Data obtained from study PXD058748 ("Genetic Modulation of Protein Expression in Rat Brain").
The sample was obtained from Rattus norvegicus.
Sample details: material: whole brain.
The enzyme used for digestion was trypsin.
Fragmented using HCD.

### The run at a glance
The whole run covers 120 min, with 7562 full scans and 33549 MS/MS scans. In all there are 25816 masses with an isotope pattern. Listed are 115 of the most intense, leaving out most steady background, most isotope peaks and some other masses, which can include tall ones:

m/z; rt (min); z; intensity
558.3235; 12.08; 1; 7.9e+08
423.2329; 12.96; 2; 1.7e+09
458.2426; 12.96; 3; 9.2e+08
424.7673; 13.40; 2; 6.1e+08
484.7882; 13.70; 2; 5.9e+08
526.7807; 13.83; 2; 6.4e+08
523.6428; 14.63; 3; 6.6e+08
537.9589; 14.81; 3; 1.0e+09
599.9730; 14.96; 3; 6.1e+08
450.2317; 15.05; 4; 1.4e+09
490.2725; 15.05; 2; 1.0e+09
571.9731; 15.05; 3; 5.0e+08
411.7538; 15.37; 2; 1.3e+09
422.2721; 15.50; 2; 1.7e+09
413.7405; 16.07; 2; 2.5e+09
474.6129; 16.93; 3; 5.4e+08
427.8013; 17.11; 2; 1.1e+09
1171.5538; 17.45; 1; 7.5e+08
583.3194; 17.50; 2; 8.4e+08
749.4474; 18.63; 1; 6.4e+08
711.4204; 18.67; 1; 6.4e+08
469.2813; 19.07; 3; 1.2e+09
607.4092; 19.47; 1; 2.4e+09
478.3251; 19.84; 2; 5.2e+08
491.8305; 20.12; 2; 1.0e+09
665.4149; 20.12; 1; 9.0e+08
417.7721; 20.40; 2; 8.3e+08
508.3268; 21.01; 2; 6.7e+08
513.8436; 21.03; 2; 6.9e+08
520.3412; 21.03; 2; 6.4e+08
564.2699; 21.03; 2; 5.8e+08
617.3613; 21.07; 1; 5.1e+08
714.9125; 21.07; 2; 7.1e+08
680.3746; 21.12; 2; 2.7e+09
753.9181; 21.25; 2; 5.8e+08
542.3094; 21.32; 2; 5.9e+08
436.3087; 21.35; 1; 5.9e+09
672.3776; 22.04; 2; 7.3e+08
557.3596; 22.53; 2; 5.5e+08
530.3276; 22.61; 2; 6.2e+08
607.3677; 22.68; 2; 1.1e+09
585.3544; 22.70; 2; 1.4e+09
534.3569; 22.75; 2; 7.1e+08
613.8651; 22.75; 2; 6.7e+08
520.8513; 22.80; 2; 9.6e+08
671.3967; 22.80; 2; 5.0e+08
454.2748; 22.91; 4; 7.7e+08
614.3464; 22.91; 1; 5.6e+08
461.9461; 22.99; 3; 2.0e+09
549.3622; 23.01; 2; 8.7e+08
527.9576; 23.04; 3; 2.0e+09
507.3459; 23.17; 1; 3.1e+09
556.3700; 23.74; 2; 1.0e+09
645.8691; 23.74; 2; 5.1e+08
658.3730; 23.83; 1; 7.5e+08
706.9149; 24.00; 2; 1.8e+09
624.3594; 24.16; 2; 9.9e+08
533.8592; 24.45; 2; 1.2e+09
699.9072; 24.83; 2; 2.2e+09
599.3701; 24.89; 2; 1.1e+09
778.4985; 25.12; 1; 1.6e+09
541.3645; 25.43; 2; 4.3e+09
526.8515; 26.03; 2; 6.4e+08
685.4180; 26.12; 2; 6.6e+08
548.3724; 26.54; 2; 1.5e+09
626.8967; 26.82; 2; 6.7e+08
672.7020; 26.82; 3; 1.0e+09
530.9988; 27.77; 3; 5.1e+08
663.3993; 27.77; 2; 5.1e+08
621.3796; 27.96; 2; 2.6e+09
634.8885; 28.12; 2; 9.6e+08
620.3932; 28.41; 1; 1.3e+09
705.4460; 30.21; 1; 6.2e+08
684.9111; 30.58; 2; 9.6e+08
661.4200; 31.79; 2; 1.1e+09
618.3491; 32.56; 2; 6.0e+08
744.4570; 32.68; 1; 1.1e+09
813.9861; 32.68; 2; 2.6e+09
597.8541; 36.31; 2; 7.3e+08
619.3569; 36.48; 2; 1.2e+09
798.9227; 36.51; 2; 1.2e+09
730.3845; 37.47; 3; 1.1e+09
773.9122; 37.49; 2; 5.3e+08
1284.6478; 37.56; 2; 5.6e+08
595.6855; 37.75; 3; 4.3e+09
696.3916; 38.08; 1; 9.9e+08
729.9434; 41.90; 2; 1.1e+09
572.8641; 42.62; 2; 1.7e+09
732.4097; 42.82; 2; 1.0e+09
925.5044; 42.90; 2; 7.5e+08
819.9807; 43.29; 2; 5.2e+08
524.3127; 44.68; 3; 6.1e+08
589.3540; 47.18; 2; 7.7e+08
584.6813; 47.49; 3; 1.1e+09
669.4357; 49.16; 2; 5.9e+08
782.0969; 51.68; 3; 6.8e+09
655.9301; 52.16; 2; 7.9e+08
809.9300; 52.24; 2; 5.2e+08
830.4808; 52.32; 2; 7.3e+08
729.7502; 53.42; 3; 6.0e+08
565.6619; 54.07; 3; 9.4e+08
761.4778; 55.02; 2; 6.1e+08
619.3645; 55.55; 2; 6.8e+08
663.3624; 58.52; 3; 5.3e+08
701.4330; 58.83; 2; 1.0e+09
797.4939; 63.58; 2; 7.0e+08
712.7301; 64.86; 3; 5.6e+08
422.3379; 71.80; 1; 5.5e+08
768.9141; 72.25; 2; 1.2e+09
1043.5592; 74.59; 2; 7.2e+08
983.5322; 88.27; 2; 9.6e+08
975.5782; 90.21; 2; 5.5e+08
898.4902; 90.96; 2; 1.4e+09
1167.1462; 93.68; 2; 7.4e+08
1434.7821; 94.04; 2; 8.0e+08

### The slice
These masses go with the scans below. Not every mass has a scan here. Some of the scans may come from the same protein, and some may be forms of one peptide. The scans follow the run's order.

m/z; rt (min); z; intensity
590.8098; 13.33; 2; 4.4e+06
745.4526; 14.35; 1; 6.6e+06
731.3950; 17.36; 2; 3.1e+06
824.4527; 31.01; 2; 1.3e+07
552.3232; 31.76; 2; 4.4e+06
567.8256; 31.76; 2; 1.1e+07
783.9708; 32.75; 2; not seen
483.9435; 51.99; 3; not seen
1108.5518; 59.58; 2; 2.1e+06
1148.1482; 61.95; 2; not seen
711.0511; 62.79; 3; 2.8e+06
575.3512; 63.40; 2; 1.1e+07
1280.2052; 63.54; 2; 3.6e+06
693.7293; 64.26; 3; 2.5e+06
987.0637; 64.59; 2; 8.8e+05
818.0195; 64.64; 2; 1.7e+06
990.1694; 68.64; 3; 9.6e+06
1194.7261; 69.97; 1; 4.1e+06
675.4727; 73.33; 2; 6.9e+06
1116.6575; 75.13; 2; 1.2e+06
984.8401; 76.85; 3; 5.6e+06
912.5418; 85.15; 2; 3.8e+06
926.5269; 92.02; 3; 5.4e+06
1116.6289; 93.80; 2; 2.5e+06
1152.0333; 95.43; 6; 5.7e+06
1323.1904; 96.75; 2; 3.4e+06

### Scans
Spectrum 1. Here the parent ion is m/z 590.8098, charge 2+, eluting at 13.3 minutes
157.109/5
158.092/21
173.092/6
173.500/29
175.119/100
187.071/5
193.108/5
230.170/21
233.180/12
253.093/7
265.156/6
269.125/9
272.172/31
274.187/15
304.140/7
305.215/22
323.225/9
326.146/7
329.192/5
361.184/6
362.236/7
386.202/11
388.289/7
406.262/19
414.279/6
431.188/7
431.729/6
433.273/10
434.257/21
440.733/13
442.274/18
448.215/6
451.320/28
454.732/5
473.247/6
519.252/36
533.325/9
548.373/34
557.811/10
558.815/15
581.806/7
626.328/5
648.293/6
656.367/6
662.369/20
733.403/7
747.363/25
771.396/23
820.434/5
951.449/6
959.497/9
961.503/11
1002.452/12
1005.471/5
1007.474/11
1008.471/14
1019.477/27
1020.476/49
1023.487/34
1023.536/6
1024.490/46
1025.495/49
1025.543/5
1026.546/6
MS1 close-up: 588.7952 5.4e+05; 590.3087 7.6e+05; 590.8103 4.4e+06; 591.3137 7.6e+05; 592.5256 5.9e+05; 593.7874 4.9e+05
Candidate sequences:
1. [TMTpro]-EVEASGER, probability 0.99
Source protein: Nesprin-2 (Syne2, A0A8I5ZNW6)
Peak assignments:
157.109 → y1-H2O
158.092 → y1-NH3
175.119 → y1
305.215 → intact tag
361.184 → y3
406.262 → a1
431.188 → y4-NH3
434.257 → b1
448.215 → y4
519.252 → y5
533.325 → b2
581.806 → p-H2O++
648.293 → y6
662.369 → b3
733.403 → b4
747.363 → y7
820.434 → b5

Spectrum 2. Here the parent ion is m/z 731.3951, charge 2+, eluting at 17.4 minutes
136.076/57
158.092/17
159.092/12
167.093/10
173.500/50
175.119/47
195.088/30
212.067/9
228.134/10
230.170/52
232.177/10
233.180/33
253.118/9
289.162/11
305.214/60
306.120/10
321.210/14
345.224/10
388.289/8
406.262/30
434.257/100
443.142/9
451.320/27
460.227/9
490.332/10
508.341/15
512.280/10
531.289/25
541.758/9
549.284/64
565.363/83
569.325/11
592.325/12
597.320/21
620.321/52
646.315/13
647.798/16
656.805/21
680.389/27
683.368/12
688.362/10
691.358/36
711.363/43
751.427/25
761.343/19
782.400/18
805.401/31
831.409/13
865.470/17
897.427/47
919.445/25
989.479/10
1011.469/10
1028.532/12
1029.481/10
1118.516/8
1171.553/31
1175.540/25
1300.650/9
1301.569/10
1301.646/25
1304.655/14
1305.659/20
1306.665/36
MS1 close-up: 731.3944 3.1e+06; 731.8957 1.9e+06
Candidate sequences:
1. [TMTpro]-EYNADGGK[TMTpro], probability 0.99
Source protein: Receptor tyrosine-protein kinase erbB-4 (Erbb4, Q62956)
Peak assignments:
136.076 → Y immonium
305.214 → intact tag
406.262 → a1
434.257 → b1
451.320 → y1
490.332 → y2-H2O
508.341 → y2
565.363 → y3
569.325 → a2
597.320 → b2
680.389 → y4
683.368 → a3
711.363 → b3
751.427 → y5
782.400 → b4
865.470 → y6
897.427 → b5
1011.469 → b7
1028.532 → y7

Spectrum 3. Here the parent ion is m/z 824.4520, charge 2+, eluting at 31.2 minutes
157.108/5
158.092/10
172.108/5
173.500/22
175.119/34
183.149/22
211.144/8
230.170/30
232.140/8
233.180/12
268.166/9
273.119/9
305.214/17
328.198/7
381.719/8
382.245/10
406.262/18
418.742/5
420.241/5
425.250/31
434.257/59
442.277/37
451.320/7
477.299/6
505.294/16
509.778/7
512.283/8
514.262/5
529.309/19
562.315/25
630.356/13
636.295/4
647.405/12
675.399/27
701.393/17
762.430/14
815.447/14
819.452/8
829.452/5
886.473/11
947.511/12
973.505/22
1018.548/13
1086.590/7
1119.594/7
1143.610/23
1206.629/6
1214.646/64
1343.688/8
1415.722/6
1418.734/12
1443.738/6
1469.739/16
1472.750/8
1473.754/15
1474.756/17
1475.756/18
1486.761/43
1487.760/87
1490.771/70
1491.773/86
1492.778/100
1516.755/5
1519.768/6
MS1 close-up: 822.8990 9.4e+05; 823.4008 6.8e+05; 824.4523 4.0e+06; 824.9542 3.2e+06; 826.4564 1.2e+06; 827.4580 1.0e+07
Candidate sequences:
1. [TMTpro]-EAGLSGQATSPLGR, probability 0.99
Source protein: Atypical kinase COQ8A, mitochondrial (Coq8a, Q5BJQ0)
Peak assignments:
157.108 → y1-H2O
158.092 → y1-NH3
175.119 → y1
183.149 → internal PL-CO
211.144 → internal PL
232.140 → y2
268.166 → internal PLG
273.119 → internal SGQ
305.214 → intact tag
328.198 → y3-NH3
406.262 → a1
425.250 → y4-NH3
434.257 → b1
442.277 → y4
477.299 → a2
505.294 → b2
512.283 → y5-NH3
529.309 → y5
562.315 → b3
630.356 → y6
647.405 → a4
675.399 → b4
701.393 → y7
762.430 → b5
815.447 → p-H2O++
819.452 → b6
829.452 → y8
886.473 → y9
947.511 → b7
973.505 → y10
1018.548 → b8
1086.590 → y11
1119.594 → b9
1143.610 → y12
1206.629 → b10
1214.646 → y13

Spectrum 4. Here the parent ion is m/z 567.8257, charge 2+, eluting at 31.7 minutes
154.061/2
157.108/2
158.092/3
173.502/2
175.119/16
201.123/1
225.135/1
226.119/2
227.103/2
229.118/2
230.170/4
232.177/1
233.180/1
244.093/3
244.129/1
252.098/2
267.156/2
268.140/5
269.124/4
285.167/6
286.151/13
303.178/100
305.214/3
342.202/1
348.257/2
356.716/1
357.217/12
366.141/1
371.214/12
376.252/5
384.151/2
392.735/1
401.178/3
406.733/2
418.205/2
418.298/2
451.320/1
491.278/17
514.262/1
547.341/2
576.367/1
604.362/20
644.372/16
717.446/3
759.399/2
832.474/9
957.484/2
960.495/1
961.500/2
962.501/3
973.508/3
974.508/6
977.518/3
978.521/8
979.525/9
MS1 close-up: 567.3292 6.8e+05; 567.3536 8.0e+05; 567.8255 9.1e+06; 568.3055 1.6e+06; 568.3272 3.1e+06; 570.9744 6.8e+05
Candidate sequences:
1. [TMTpro]-ADLLDQR, probability 0.99
Source protein: Ras-related protein Rab-27B (Rab27b, Q99P74)
Peak assignments:
157.108 → y1-H2O
158.092 → y1-NH3
175.119 → y1
201.123 → internal DL-CO
229.118 → internal DL
244.093 → internal DQ
285.167 → y2-H2O
286.151 → y2-NH3
303.178 → y2
305.214 → intact tag
342.202 → internal DLL
348.257 → a1
376.252 → b1
401.178 → y3-NH3
418.205 → y3
491.278 → b2
514.262 → y4-NH3
576.367 → a3
604.362 → b3
644.372 → y5
717.446 → b4
759.399 → y6
832.474 → b5

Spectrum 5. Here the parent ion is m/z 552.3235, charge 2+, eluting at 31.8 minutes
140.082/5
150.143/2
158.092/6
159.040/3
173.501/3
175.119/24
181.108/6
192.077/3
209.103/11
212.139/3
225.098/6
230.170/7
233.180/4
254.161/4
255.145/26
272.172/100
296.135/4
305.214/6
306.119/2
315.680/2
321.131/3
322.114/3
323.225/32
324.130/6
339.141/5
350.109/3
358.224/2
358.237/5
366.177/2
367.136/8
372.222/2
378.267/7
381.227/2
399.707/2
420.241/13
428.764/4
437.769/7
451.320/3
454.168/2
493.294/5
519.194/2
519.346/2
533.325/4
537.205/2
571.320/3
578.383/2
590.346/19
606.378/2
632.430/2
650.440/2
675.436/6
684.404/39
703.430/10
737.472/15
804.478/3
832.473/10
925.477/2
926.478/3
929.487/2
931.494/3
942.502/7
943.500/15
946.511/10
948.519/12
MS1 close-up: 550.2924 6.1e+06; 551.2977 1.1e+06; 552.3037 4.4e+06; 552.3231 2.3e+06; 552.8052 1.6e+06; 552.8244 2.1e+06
Candidate sequences:
1. [TMTpro]-DLGIEPR, probability 0.80
2. [TMTpro]-DLGLEPR, probability 0.20
These differ only by I and L, which have the same mass.
Source protein: Pyruvate dehydrogenase phosphatase regulatory subunit, mitochondrial (Pdpr, D3ZXA6)
Peak assignments, assuming the first:
158.092 → y1-NH3
175.119 → y1
254.161 → y2-H2O
255.145 → y2-NH3
272.172 → y2
305.214 → intact tag
420.241 → b1
533.325 → b2
571.320 → y5
590.346 → b3
675.436 → a4
684.404 → y6
703.430 → b4
804.478 → a5
832.473 → b5

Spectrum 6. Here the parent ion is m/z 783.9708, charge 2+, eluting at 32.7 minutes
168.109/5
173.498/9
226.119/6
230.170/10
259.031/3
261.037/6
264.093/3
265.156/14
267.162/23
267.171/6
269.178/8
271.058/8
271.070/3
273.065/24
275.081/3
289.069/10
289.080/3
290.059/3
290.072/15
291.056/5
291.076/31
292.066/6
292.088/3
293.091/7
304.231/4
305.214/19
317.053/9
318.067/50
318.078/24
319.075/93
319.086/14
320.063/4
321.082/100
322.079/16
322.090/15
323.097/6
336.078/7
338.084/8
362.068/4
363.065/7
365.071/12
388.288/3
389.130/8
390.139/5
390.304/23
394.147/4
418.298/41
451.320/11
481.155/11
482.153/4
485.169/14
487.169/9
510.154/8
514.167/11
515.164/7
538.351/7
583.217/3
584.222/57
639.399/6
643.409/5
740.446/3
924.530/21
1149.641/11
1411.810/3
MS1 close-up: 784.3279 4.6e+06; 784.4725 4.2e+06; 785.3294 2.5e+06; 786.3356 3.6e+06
Candidate sequences:
1. [TMTpro]-LPQPSTTSK[TMTpro], probability 0.90
Source protein: Zinc finger C2HC domain-containing protein 1A (Zc2hc1a, A0A8I6AU51)
Peak assignments:
305.214 → intact tag
390.304 → a1
418.298 → b1
451.320 → y1
538.351 → y2
639.399 → y3
643.409 → b3
740.446 → y4
924.530 → y6
1149.641 → y8

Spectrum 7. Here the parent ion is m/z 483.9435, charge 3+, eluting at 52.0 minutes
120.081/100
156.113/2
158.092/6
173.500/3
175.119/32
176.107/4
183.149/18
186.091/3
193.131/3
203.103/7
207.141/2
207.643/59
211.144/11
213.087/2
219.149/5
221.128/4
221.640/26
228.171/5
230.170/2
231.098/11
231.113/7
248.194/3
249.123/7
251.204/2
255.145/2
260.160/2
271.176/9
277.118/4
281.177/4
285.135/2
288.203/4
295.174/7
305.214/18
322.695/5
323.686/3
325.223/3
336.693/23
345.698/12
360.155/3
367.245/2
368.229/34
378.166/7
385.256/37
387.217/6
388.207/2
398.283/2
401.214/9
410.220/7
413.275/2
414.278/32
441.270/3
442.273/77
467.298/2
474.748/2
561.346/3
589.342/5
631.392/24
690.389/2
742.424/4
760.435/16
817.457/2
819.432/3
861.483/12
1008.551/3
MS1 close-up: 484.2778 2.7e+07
Candidate sequences:
1. [TMTpro]-HFTEFVPLR, probability 0.99
Source protein: V-type proton ATPase catalytic subunit A (Atp6v1a, A0A1W2Q641)
Peak assignments:
120.081 → F immonium
158.092 → y1-NH3
175.119 → y1
183.149 → internal PL-CO
193.131 → y3++
203.103 → internal TE-CO
211.144 → internal PL
213.087 → internal TE-H2O
221.128 → internal FT-CO
221.640 → b1++
231.098 → internal TE
231.113 → internal FT-H2O
249.123 → internal FT
271.176 → y2-NH3
277.118 → internal EF
288.203 → y2
295.174 → b2++
305.214 → intact tag
336.693 → b3-H2O++
345.698 → b3++
360.155 → internal FTE-H2O
367.245 → y3-H2O
368.229 → y3-NH3
378.166 → internal FTE
385.256 → y3
401.214 → b4-H2O++
410.220 → b4++
414.278 → a1
442.273 → b1
467.298 → y4-NH3
474.748 → b5-H2O++
561.346 → a2
589.342 → b2
631.392 → y5
690.389 → b3
742.424 → y6-H2O
760.435 → y6
819.432 → b4
861.483 → y7
1008.551 → y8

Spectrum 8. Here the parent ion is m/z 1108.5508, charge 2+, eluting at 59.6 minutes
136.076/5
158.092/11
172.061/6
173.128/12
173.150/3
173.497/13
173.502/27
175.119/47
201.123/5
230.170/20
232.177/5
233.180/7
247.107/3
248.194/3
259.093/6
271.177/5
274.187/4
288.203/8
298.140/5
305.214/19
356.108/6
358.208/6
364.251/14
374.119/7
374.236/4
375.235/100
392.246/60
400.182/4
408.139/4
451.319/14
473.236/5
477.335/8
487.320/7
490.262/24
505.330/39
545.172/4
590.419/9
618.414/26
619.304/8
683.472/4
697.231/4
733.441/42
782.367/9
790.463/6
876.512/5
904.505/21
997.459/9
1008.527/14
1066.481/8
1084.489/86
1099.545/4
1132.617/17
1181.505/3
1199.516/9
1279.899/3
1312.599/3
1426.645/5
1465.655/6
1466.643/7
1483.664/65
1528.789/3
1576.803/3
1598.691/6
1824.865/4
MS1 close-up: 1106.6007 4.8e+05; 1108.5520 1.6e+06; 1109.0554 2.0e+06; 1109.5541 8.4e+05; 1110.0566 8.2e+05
Candidate sequences:
1. [TMTpro]-SLLDGNIDSSQYEDSLR, probability 0.99
Source protein: Paired amphipathic helix protein Sin3a (Sin3a, D3ZBP2)
Peak assignments:
136.076 → Y immonium
158.092 → y1-NH3
173.128 → internal SL-CO
175.119 → y1
201.123 → internal SL
271.177 → y2-NH3
288.203 → y2
305.214 → intact tag
358.208 → y3-NH3
364.251 → a1
375.235 → y3
392.246 → b1
400.182 → internal LDGN
408.139 → internal YED
473.236 → y4-NH3
477.335 → a2
487.320 → b2-H2O
490.262 → y4
505.330 → b2
590.419 → a3
618.414 → b3
619.304 → y5
733.441 → b4
782.367 → y6
790.463 → b5
876.512 → a6
904.505 → b6
997.459 → y8
1066.481 → y9-H2O
1084.489 → y9
1099.545 → p-H2O++
1132.617 → b8
1181.505 → y10-H2O
1199.516 → y10
1312.599 → y11
1426.645 → y12
1465.655 → y13-H2O
1466.643 → y13-NH3
1483.664 → y13
1598.691 → y14
1824.865 → y16

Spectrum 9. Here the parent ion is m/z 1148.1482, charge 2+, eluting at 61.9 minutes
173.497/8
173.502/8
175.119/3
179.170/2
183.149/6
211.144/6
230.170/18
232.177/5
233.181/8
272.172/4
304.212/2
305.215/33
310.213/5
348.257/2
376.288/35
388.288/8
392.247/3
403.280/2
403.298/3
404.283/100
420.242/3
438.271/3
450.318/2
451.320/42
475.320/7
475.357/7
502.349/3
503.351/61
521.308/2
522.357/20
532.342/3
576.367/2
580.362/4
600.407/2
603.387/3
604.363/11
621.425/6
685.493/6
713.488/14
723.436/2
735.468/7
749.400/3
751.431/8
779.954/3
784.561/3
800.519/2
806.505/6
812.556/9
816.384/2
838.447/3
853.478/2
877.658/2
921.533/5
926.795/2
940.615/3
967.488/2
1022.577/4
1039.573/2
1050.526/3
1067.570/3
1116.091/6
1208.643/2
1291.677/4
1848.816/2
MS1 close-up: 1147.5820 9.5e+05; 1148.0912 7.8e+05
Candidate sequences:
1. [TMTpro]-VVPLVQM[Oxidation]GETDANVAK[TMTpro], probability 0.99
Source protein: Metabolism of cobalamin associated B (Mmab, A0ABK0L5G5)
Peak assignments:
183.149 → internal PL-CO
211.144 → internal PL
305.215 → intact tag
310.213 → internal VPL
376.288 → a1
404.283 → b1
438.271 → internal PLVQ
451.320 → y1
475.357 → a2
503.351 → b2
522.357 → y2
600.407 → b3
621.425 → y3
685.493 → a4
713.488 → b4
735.468 → y4
784.561 → a5
806.505 → y5
812.556 → b5
921.533 → y6
940.615 → b6
1022.577 → y7
1208.643 → y9
1291.677 → y10-CH4SO

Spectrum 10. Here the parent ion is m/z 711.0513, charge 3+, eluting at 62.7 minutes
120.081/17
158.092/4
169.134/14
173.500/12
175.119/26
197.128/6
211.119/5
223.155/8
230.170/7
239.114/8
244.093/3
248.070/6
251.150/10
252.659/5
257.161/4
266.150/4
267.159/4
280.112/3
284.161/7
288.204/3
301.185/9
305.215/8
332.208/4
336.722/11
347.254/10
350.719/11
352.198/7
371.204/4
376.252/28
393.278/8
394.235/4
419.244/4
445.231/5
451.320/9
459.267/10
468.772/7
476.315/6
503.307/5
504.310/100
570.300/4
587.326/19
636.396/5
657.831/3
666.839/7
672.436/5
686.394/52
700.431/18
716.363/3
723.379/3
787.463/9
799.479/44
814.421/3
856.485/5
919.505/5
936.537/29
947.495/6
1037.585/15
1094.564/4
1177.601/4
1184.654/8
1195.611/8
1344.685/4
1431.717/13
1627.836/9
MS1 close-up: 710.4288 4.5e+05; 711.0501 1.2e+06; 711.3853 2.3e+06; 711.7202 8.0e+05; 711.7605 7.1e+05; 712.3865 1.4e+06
Candidate sequences:
1. [TMTpro]-AQPVSC[Carbamidomethyl]FTHLVQANVR, probability 0.99
Source protein: Voltage-dependent calcium channel subunit alpha-2/delta-2 (Cacna2d2, Q8CFG6)
Peak assignments:
120.081 → F immonium
158.092 → y1-NH3
169.134 → internal PV-CO
175.119 → y1
197.128 → internal PV
211.119 → internal TH-CO
223.155 → internal HL-CO
239.114 → internal TH
248.070 → internal SC[Carbamidomethyl]
251.150 → internal HL
257.161 → y2-NH3
266.150 → internal PVS-H2O
284.161 → internal PVS
305.215 → intact tag
352.198 → internal THL
371.204 → y3-NH3
376.252 → b1
459.267 → y4
468.772 → y8++
476.315 → a2
504.310 → b2
570.300 → y5-NH3
587.326 → y5
657.831 → b9-H2O++
666.839 → b9++
672.436 → a4
686.394 → y6
700.431 → b4
716.363 → y12++
723.379 → b10++
787.463 → b5
799.479 → y7
814.421 → y14++
919.505 → y8-NH3
936.537 → y8
947.495 → b6
1037.585 → y9
1094.564 → b7
1177.601 → b8-H2O
1184.654 → y10
1195.611 → b8
1344.685 → y11
1431.717 → y12
1627.836 → y14

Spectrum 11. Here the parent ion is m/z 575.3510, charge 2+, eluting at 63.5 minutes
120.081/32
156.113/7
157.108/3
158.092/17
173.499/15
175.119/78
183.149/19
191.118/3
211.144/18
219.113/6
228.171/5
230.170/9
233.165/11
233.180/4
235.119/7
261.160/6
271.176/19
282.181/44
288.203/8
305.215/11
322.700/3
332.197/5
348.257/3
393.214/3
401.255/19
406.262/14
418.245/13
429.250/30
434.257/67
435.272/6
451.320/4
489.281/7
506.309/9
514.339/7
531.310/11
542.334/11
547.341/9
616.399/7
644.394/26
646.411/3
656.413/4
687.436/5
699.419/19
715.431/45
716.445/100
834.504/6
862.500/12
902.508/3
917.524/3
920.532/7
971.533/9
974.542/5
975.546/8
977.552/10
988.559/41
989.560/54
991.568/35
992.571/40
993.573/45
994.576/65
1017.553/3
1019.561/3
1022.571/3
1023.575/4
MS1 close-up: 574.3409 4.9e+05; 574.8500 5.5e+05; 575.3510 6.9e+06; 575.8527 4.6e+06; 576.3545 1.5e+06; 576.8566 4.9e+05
Candidate sequences:
1. [TMTpro]-EPLAFLR, probability 0.99
Source protein: Synaptoporin, isoform CRA_c (Synpr, A6K082)
Peak assignments:
120.081 → F immonium
157.108 → y1-H2O
158.092 → y1-NH3
175.119 → y1
183.149 → internal PL-CO
191.118 → internal AF-CO
211.144 → internal PL
219.113 → internal AF
233.165 → internal FL-CO
261.160 → internal FL
271.176 → y2-NH3
282.181 → internal PLA
288.203 → y2
305.215 → intact tag
332.197 → internal LAF
406.262 → a1
418.245 → y3-NH3
429.250 → internal PLAF
434.257 → b1
435.272 → y3
489.281 → y4-NH3
506.309 → y4
531.310 → b2
542.334 → internal PLAFL
616.399 → a3
644.394 → b3
687.436 → a4
699.419 → y6-NH3
715.431 → b4
716.445 → y6
834.504 → a5
862.500 → b5

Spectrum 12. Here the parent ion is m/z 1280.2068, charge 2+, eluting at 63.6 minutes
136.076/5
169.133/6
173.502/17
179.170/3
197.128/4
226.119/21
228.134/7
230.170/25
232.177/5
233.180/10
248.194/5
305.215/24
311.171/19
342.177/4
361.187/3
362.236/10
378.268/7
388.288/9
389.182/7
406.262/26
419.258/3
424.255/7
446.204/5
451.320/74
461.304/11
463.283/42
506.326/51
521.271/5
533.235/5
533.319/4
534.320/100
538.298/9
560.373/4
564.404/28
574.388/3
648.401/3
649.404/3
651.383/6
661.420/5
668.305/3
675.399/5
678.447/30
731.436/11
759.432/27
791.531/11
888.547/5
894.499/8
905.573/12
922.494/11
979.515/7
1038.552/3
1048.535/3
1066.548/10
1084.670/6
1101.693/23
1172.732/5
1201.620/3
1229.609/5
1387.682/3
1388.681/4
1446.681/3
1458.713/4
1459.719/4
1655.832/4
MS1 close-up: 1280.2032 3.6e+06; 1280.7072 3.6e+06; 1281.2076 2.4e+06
Candidate sequences:
1. [TMTpro]-TGAPQYGSYGTAPVNLNIK[TMTpro], probability 0.99
Source protein: Pre-mRNA 3'-end-processing factor FIP1 (Fip1l1, Q5U317)
Peak assignments:
136.076 → Y immonium
169.133 → internal PV-CO
197.128 → internal PV
226.119 → internal PQ
228.134 → internal NL
305.215 → intact tag
311.171 → internal PVN
342.177 → internal NLN
378.268 → a1
389.182 → internal PQY
406.262 → b1
424.255 → internal PVNL
446.204 → internal PQYG
451.320 → y1
463.283 → b2
506.326 → a3
533.235 → internal PQYGS
534.320 → b3
538.298 → internal PVNLN
564.404 → y2
651.383 → internal PVNLNI
661.420 → y3-NH3
678.447 → y3
731.436 → a5
759.432 → b5
791.531 → y4
888.547 → y5-NH3
894.499 → a6
905.573 → y5
922.494 → b6
979.515 → b7
1038.552 → a8
1048.535 → b8-H2O
1066.548 → b8
1084.670 → y7-NH3
1101.693 → y7
1172.732 → y8
1201.620 → a9
1229.609 → b9
1387.682 → b11
1388.681 → b11 isotope
1458.713 → b12
1459.719 → b12 isotope

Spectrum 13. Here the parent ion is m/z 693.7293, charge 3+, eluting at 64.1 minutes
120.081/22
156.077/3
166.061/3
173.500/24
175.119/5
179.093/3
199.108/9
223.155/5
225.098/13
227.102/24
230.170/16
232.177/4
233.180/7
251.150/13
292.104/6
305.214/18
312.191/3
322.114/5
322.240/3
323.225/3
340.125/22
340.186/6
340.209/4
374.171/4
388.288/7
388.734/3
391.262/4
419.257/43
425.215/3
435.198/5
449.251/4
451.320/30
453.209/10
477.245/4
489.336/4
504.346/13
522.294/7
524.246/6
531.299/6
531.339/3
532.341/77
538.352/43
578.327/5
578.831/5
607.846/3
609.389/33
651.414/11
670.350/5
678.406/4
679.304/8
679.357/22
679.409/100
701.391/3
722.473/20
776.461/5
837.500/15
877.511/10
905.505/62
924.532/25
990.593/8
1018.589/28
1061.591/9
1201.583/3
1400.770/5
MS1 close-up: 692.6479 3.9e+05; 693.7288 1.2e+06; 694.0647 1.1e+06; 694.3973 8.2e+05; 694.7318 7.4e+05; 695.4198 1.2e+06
Candidate sequences:
1. [TMTpro]-NIFPEIHSDLASK[TMTpro], probability 0.99
Source protein: Rho GTPase-activating protein 17 (Arhgap17, Q99N37)
Peak assignments:
120.081 → F immonium
199.108 → internal PE-CO
223.155 → internal IH-CO
225.098 → internal HS
227.102 → internal PE
251.150 → internal IH
305.214 → intact tag
322.114 → internal HSD-H2O
340.125 → internal HSD
340.186 → internal PEI
374.171 → internal FPE
391.262 → a1
419.257 → b1
451.320 → y1
453.209 → internal IHSD
477.245 → internal PEIH
504.346 → a2
522.294 → y7-H2O++
531.299 → y7++
532.341 → b2
538.352 → y2
578.327 → b7++
578.831 → y8-H2O++
609.389 → y3
651.414 → a3
670.350 → b9-H2O++
679.304 → internal PEIHSD
679.357 → b9++
679.409 → b3
722.473 → y4
776.461 → b4
837.500 → y5
877.511 → a5
905.505 → b5
924.532 → y6
990.593 → a6
1018.589 → b6
1061.591 → y7
1400.770 → y10

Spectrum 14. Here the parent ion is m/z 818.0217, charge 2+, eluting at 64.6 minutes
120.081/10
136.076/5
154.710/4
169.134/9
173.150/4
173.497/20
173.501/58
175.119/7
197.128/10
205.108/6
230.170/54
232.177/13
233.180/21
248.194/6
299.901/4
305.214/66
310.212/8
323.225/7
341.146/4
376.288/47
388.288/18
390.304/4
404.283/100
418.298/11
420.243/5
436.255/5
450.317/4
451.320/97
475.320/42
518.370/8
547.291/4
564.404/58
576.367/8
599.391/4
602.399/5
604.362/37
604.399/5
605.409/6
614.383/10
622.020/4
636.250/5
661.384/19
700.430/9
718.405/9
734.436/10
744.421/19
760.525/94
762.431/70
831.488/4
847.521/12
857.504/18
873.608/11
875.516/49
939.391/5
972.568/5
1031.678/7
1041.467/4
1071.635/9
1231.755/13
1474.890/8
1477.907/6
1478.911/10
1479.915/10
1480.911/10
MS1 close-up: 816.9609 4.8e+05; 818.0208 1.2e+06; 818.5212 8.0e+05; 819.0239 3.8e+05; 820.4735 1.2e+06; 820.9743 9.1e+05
Candidate sequences:
1. [TMTpro]-VAEGTLPVLK[TMTpro], probability 0.99
Source protein: Nuclear protein MDM1 (Mdm1, Q5PQN4)
Peak assignments:
169.134 → internal PV-CO
197.128 → internal PV
305.214 → intact tag
310.212 → internal LPV
376.288 → a1
404.283 → b1
451.320 → y1
475.320 → b2
564.404 → y2
576.367 → a3
604.362 → b3
661.384 → b4
734.436 → a5
744.421 → b5-H2O
760.525 → y4
762.431 → b5
847.521 → a6
857.504 → b6-H2O
873.608 → y5
875.516 → b6
972.568 → b7
1031.678 → y7
1071.635 → b8
1231.755 → y9

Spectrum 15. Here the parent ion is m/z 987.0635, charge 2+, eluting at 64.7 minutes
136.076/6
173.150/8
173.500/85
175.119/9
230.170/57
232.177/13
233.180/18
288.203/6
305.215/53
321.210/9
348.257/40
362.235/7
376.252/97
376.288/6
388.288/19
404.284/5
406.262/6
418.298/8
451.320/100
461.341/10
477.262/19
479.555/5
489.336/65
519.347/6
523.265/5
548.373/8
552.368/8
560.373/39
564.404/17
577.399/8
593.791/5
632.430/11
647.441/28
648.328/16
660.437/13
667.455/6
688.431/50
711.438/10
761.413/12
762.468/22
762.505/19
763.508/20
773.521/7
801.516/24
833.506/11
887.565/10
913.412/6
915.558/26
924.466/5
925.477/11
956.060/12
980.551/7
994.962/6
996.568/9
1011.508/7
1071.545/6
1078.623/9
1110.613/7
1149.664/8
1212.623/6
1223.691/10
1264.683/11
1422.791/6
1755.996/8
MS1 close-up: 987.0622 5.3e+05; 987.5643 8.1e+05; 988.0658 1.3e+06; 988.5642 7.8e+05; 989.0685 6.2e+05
Candidate sequences:
1. [TMTpro]-GDGNLYSSLPLTK[TMTpro], probability 0.99
Source protein: Tumor necrosis factor receptor superfamily member 16 (Ngfr, P07174)
Peak assignments:
136.076 → Y immonium
305.215 → intact tag
362.235 → b1
451.320 → y1
477.262 → b2
552.368 → y2
647.441 → y3-H2O
648.328 → b4
761.413 → b5
762.505 → y4
924.466 → b6
1011.508 → b7

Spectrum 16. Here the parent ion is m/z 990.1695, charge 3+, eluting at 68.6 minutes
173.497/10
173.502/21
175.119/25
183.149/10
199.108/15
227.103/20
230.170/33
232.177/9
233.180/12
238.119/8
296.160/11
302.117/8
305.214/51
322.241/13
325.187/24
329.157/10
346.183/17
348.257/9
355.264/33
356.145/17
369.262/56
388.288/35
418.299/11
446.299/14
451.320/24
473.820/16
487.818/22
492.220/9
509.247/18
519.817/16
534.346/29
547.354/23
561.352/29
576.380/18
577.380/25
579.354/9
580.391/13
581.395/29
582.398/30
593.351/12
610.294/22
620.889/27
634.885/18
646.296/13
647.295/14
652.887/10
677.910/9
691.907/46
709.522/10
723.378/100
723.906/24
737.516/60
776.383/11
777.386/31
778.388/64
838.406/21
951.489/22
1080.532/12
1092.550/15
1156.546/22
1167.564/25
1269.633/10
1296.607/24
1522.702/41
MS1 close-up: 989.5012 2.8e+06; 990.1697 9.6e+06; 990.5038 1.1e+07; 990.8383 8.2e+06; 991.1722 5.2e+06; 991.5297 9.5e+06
Candidate sequences:
1. [TMTpro]-K[TMTpro]PGM[Oxidation]FFNPEESELDLTYGNR, probability 0.99
Source protein: Glucose-6-phosphate 1-dehydrogenase (G6pdx, P05370)
Peak assignments:
175.119 → y1
302.117 → internal PGM[Oxidation]
305.214 → intact tag
329.157 → y3-NH3
346.183 → y3
356.145 → internal PEE
369.262 → b1++
446.299 → b3++
492.220 → y4-NH3
509.247 → y4
519.817 → b4++
593.351 → b5++
610.294 → y5
709.522 → a1
723.378 → y6
723.906 → b7++
737.516 → b1
838.406 → y7
951.489 → y8
1080.532 → y9
1167.564 → y10
1296.607 → y11
1522.702 → y13

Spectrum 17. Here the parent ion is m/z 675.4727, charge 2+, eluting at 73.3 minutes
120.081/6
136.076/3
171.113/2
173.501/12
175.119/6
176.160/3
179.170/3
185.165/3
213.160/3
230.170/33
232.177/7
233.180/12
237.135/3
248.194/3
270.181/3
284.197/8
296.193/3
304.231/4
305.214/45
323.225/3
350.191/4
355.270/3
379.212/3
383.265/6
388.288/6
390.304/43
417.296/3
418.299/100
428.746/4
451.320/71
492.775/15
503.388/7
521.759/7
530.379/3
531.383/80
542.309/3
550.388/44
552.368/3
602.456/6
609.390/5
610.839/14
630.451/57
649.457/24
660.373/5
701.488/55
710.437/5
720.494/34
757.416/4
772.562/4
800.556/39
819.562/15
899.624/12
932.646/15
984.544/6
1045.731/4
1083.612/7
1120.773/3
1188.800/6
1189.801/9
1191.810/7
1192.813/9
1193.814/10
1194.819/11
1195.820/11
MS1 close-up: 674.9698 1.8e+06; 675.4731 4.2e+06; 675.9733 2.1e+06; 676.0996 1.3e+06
Candidate sequences:
1. [TMTpro]-ILVAVVK[TMTpro], probability 0.85
Source protein: 26S proteasome non-ATPase regulatory subunit 12 (Psmd12, Q5XIC6)
Peak assignments:
171.113 → internal VA
185.165 → internal LV-CO
213.160 → internal LV
270.181 → internal VAV
284.197 → internal LVA
305.214 → intact tag
383.265 → internal LVAV
390.304 → a1
418.299 → b1
451.320 → y1
503.388 → a2
531.383 → b2
550.388 → y2
602.456 → a3
630.451 → b3
649.457 → y3
701.488 → b4
720.494 → y4
772.562 → a5
800.556 → b5
819.562 → y5
899.624 → b6
932.646 → y6

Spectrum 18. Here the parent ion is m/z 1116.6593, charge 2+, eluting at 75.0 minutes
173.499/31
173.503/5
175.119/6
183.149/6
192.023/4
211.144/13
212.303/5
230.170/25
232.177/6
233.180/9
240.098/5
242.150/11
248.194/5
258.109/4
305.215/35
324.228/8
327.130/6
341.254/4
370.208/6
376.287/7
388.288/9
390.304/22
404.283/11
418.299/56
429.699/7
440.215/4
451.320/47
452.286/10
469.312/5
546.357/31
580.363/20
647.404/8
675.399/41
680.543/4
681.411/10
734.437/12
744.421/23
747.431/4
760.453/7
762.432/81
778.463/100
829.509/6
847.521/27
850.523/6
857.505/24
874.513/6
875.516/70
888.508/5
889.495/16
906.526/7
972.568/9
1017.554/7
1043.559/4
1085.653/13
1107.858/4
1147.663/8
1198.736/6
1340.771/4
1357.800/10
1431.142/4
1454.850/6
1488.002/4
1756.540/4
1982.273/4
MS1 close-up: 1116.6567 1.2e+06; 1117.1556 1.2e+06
Candidate sequences:
1. [TMTpro]-LQESLPILQQPTEK[TMTpro], probability 0.99
Source protein: Perilipin (Plin3, A0A8I6A147)
Peak assignments:
183.149 → internal LP-CO
211.144 → internal LP
240.098 → internal QE-H2O
242.150 → internal LQ
258.109 → internal QE
305.215 → intact tag
324.228 → internal LPI
370.208 → internal LQQ
390.304 → a1
418.299 → b1
451.320 → y1
452.286 → internal PILQ
546.357 → b2
580.363 → y2
647.404 → a3
675.399 → b3
681.411 → y3
734.437 → a4
744.421 → b4-H2O
760.453 → y4-H2O
762.432 → b4
778.463 → y4
847.521 → a5
857.505 → b5-H2O
875.516 → b5
888.508 → y5-H2O
889.495 → y5-NH3
906.526 → y5
972.568 → b6
1017.554 → y6-NH3
1085.653 → b7
1147.663 → y7
1198.736 → b8
1340.771 → y9-NH3
1357.800 → y9
1454.850 → b10

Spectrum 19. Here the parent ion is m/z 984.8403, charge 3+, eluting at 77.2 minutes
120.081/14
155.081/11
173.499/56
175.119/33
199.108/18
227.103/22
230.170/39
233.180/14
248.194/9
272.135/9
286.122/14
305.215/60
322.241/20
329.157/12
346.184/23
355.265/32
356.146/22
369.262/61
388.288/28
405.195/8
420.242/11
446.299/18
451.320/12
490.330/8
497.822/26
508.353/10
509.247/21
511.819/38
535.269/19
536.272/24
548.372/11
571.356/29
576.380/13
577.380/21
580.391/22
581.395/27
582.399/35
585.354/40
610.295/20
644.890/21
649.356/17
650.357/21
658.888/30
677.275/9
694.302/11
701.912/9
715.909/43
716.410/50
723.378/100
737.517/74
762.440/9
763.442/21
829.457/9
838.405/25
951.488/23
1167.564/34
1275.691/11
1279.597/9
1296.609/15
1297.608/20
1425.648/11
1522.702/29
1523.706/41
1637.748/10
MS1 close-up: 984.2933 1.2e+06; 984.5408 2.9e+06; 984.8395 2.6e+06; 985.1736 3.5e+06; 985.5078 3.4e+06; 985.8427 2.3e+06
Against scan 16, this peptide measures about 15.99 Da lighter. Recurring here: scan 16's y4, y5, y6, y7, y8, y10, y11 and y13. Shifted by that mass, divided by the ion's charge: scan 16's b4++ to 511.819, b5++ to 585.354, b7++ to 715.909.
Candidate sequences:
1. [TMTpro]-K[TMTpro]PGMFFNPEESELDLTYGNR, probability 0.99
Source protein: Glucose-6-phosphate 1-dehydrogenase (G6pdx, P05370)
Peak assignments:
120.081 → F immonium
155.081 → internal PG
175.119 → y1
199.108 → internal PE-CO
227.103 → internal PE
272.135 → y2-NH3
286.122 → internal PGM
305.215 → intact tag
329.157 → y3-NH3
346.184 → y3
356.146 → internal PEE
369.262 → b1++
446.299 → b3++
509.247 → y4
511.819 → b4++
585.354 → b5++
610.295 → y5
658.888 → b6++
694.302 → internal PGMFFN
715.909 → b7++
716.410 → b7++ isotope
723.378 → y6
737.517 → b1
838.405 → y7
951.488 → y8
1167.564 → y10
1296.609 → y11
1297.608 → y11 isotope
1425.648 → y12
1522.702 → y13
1523.706 → y13 isotope

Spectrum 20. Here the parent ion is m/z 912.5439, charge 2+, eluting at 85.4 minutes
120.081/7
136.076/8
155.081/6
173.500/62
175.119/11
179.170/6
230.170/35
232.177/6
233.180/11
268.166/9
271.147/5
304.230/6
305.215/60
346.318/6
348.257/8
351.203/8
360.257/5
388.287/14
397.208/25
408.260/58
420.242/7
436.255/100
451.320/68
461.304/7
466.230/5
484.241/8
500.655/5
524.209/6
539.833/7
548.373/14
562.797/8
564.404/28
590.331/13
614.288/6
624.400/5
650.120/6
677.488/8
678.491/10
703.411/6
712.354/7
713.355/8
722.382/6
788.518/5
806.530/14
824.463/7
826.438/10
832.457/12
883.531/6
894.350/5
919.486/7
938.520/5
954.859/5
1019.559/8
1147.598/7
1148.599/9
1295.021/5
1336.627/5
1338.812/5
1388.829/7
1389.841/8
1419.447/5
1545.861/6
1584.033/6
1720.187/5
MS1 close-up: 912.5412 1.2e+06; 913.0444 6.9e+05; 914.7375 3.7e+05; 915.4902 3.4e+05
Candidate sequences:
1. [TMTpro]-MPGLESVEILK[TMTpro], probability 0.99
Source protein: Pyruvate dehydrogenase phosphatase regulatory subunit, mitochondrial (Pdpr, D3ZXA6)
Peak assignments:
268.166 → internal PGL
305.215 → intact tag
397.208 → internal PGLE
408.260 → a1
436.255 → b1
451.320 → y1
484.241 → internal PGLES
564.404 → y2
590.331 → b3
677.488 → y3
703.411 → b4
788.518 → y4-H2O
806.530 → y4
832.457 → b5
919.486 → b6
1147.598 → b8
1148.599 → b8 isotope
1388.829 → y10
1389.841 → y10 isotope

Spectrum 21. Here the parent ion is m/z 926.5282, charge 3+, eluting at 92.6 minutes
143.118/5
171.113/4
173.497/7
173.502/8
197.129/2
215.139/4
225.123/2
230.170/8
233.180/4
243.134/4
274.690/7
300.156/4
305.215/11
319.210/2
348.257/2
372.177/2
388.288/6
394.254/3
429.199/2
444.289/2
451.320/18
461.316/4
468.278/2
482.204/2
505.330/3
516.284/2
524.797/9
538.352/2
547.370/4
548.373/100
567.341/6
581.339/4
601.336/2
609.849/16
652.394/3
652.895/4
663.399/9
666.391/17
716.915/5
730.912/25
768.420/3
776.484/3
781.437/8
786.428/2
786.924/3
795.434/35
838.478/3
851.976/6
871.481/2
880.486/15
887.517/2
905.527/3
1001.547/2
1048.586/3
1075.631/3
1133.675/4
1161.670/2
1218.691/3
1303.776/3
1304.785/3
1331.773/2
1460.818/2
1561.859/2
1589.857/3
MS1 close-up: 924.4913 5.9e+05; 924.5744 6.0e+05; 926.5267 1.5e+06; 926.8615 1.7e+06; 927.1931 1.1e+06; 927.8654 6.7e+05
Candidate sequences:
1. [TMTpro]-RPFTQNLGLEELGIELDPK[TMTpro], probability 0.99
Source protein: Dihydrolipoyl dehydrogenase, mitochondrial (Dld, Q6P6R2)
Peak assignments:
143.118 → internal LG-CO
171.113 → internal LG
215.139 → internal LE-CO
225.123 → internal LE-H2O
243.134 → internal LE
274.690 → y2++
300.156 → internal GLE
305.215 → intact tag
372.177 → internal LEE
429.199 → internal GLEE
451.320 → y1
461.316 → b1
516.284 → b6-NH3++
524.797 → b6++
548.373 → y2
581.339 → b7++
601.336 → b8-NH3++
609.849 → b8++
663.399 → y3
666.391 → b9++
730.912 → b10++
776.484 → y4
786.428 → b11-H2O++
786.924 → b11-NH3++
795.434 → b11++
851.976 → b12++
871.481 → b13-H2O++
880.486 → b13++
887.517 → y5-H2O
905.527 → y5
1001.547 → b15++
1048.586 → b6
1075.631 → y7
1133.675 → a7
1161.670 → b7
1218.691 → b8
1303.776 → a9
1304.785 → a9 isotope
1331.773 → b9
1460.818 → b10
1561.859 → a11
1589.857 → b11

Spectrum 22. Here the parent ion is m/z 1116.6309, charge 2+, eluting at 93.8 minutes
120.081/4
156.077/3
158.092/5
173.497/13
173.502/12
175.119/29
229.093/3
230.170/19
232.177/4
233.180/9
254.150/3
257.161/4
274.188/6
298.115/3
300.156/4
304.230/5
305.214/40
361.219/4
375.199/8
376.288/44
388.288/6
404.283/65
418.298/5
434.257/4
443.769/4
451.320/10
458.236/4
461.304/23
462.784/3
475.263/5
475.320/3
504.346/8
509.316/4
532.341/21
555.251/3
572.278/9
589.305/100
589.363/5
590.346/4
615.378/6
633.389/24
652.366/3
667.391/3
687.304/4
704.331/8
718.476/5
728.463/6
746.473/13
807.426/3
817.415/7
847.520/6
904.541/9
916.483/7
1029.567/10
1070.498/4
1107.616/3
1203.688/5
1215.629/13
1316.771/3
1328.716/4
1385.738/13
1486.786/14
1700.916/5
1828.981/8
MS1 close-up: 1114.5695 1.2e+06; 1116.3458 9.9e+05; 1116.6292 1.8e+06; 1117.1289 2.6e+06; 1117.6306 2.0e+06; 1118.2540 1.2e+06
Candidate sequences:
1. [TMTpro]-VGATLTGIGELVLDNNSVR, probability 0.99
Source protein: Mitochondrial ubiquitin ligase activator of NFKB 1 (Mul1, A6ITH8)
Peak assignments:
158.092 → y1-NH3
175.119 → y1
229.093 → internal NN
257.161 → y2-NH3
274.188 → y2
300.156 → internal IGE
305.214 → intact tag
361.219 → y3
376.288 → a1
404.283 → b1
458.236 → y4-NH3
461.304 → b2
475.263 → y4
504.346 → a3
532.341 → b3
572.278 → y5-NH3
589.305 → y5
615.378 → b4-H2O
633.389 → b4
687.304 → y6-NH3
704.331 → y6
718.476 → a5
728.463 → b5-H2O
746.473 → b5
817.415 → y7
847.520 → b6
904.541 → b7
916.483 → y8
1029.567 → y9
1107.616 → p-H2O++
1203.688 → b10
1215.629 → y11
1316.771 → b11
1328.716 → y12
1385.738 → y13
1486.786 → y14
1700.916 → y16
1828.981 → y18

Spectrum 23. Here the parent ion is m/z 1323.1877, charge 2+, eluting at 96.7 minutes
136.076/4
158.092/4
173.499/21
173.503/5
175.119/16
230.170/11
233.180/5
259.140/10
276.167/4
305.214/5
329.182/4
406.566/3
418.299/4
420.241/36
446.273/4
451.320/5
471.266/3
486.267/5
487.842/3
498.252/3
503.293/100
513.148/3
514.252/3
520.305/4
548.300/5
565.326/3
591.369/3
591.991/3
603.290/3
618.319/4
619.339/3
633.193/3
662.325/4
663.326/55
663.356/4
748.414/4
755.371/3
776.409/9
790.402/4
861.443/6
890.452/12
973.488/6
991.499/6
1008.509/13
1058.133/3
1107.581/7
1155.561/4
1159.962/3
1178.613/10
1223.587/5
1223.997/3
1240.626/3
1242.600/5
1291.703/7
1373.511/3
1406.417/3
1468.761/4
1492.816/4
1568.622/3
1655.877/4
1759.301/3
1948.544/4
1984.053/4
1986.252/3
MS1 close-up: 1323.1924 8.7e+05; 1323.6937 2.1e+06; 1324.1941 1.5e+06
Candidate sequences:
1. [TMTpro]-DQDLNTYSLLAVFAATDGGITR, probability 0.99
Source protein: Voltage-dependent calcium channel subunit alpha-2/delta-2 (Cacna2d2, Q8CFG6)
Peak assignments:
136.076 → Y immonium
158.092 → y1-NH3
175.119 → y1
259.140 → y2-NH3
276.167 → y2
305.214 → intact tag
329.182 → internal LNT
420.241 → b1
446.273 → y4
486.267 → y5-NH3
503.293 → y5
520.305 → a2
548.300 → b2
618.319 → y6
663.326 → b3
748.414 → a4
776.409 → b4
790.402 → y8
861.443 → y9
890.452 → b5
973.488 → b6-H2O
991.499 → b6
1008.509 → y10
1107.581 → y11
1178.613 → y12
1223.587 → b8-H2O
1291.703 → y13

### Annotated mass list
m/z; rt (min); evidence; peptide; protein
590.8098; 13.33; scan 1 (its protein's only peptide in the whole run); [TMTpro]-EVEASGER; Syne2 (rests on one peptide)
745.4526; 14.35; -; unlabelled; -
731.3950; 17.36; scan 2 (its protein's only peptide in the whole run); [TMTpro]-EYNADGGK[TMTpro]; Erbb4 (rests on one peptide)
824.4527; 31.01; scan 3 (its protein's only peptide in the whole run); [TMTpro]-EAGLSGQATSPLGR; Coq8a (rests on one peptide)
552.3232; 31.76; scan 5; [TMTpro]-DLGIEPR (I or L uncertain); Pdpr
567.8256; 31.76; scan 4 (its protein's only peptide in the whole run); [TMTpro]-ADLLDQR; Rab27b (rests on one peptide)
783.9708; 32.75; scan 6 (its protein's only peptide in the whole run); [TMTpro]-LPQPSTTSK[TMTpro]; Zc2hc1a (rests on one peptide)
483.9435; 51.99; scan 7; [TMTpro]-HFTEFVPLR; Atp6v1a
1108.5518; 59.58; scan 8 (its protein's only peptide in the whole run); [TMTpro]-SLLDGNIDSSQYEDSLR; Sin3a (rests on one peptide)
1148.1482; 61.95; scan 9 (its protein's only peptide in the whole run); [TMTpro]-VVPLVQM[Oxidation]GETDANVAK[TMTpro]; Mmab (rests on one peptide)
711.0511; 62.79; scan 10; [TMTpro]-AQPVSC[Carbamidomethyl]FTHLVQANVR; Cacna2d2
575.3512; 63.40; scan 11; [TMTpro]-EPLAFLR; Synpr
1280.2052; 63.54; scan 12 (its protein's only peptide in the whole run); [TMTpro]-TGAPQYGSYGTAPVNLNIK[TMTpro]; Fip1l1 (rests on one peptide)
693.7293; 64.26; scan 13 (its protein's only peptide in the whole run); [TMTpro]-NIFPEIHSDLASK[TMTpro]; Arhgap17 (rests on one peptide)
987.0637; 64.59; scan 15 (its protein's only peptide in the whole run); [TMTpro]-GDGNLYSSLPLTK[TMTpro]; Ngfr (rests on one peptide)
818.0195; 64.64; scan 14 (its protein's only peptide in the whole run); [TMTpro]-VAEGTLPVLK[TMTpro]; Mdm1 (rests on one peptide)
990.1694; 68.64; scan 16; [TMTpro]-K[TMTpro]PGM[Oxidation]FFNPEESELDLTYGNR; G6pdx
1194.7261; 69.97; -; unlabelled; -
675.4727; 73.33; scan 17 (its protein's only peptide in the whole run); [TMTpro]-ILVAVVK[TMTpro]; Psmd12 (rests on one peptide)
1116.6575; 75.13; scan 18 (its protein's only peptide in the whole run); [TMTpro]-LQESLPILQQPTEK[TMTpro]; Plin3 (rests on one peptide)
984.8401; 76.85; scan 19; [TMTpro]-K[TMTpro]PGMFFNPEESELDLTYGNR; G6pdx
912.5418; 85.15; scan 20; [TMTpro]-MPGLESVEILK[TMTpro]; Pdpr
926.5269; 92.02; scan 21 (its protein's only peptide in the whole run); [TMTpro]-RPFTQNLGLEELGIELDPK[TMTpro]; Dld (rests on one peptide)
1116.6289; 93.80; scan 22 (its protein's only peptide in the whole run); [TMTpro]-VGATLTGIGELVLDNNSVR; Mul1 (rests on one peptide)
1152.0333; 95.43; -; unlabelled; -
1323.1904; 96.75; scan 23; [TMTpro]-DQDLNTYSLLAVFAATDGGITR; Cacna2d2

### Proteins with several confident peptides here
- Scans 5 and 20: 2 peptides of Pyruvate dehydrogenase phosphatase regulatory subunit, mitochondrial (Pdpr, D3ZXA6). These scans cover residues 29-35 and 384-394 of its 920 residues.
- Scans 10 and 23: 2 peptides of Voltage-dependent calcium channel subunit alpha-2/delta-2 (Cacna2d2, Q8CFG6). These scans cover residues 339-354 and 750-771 of its 1157 residues.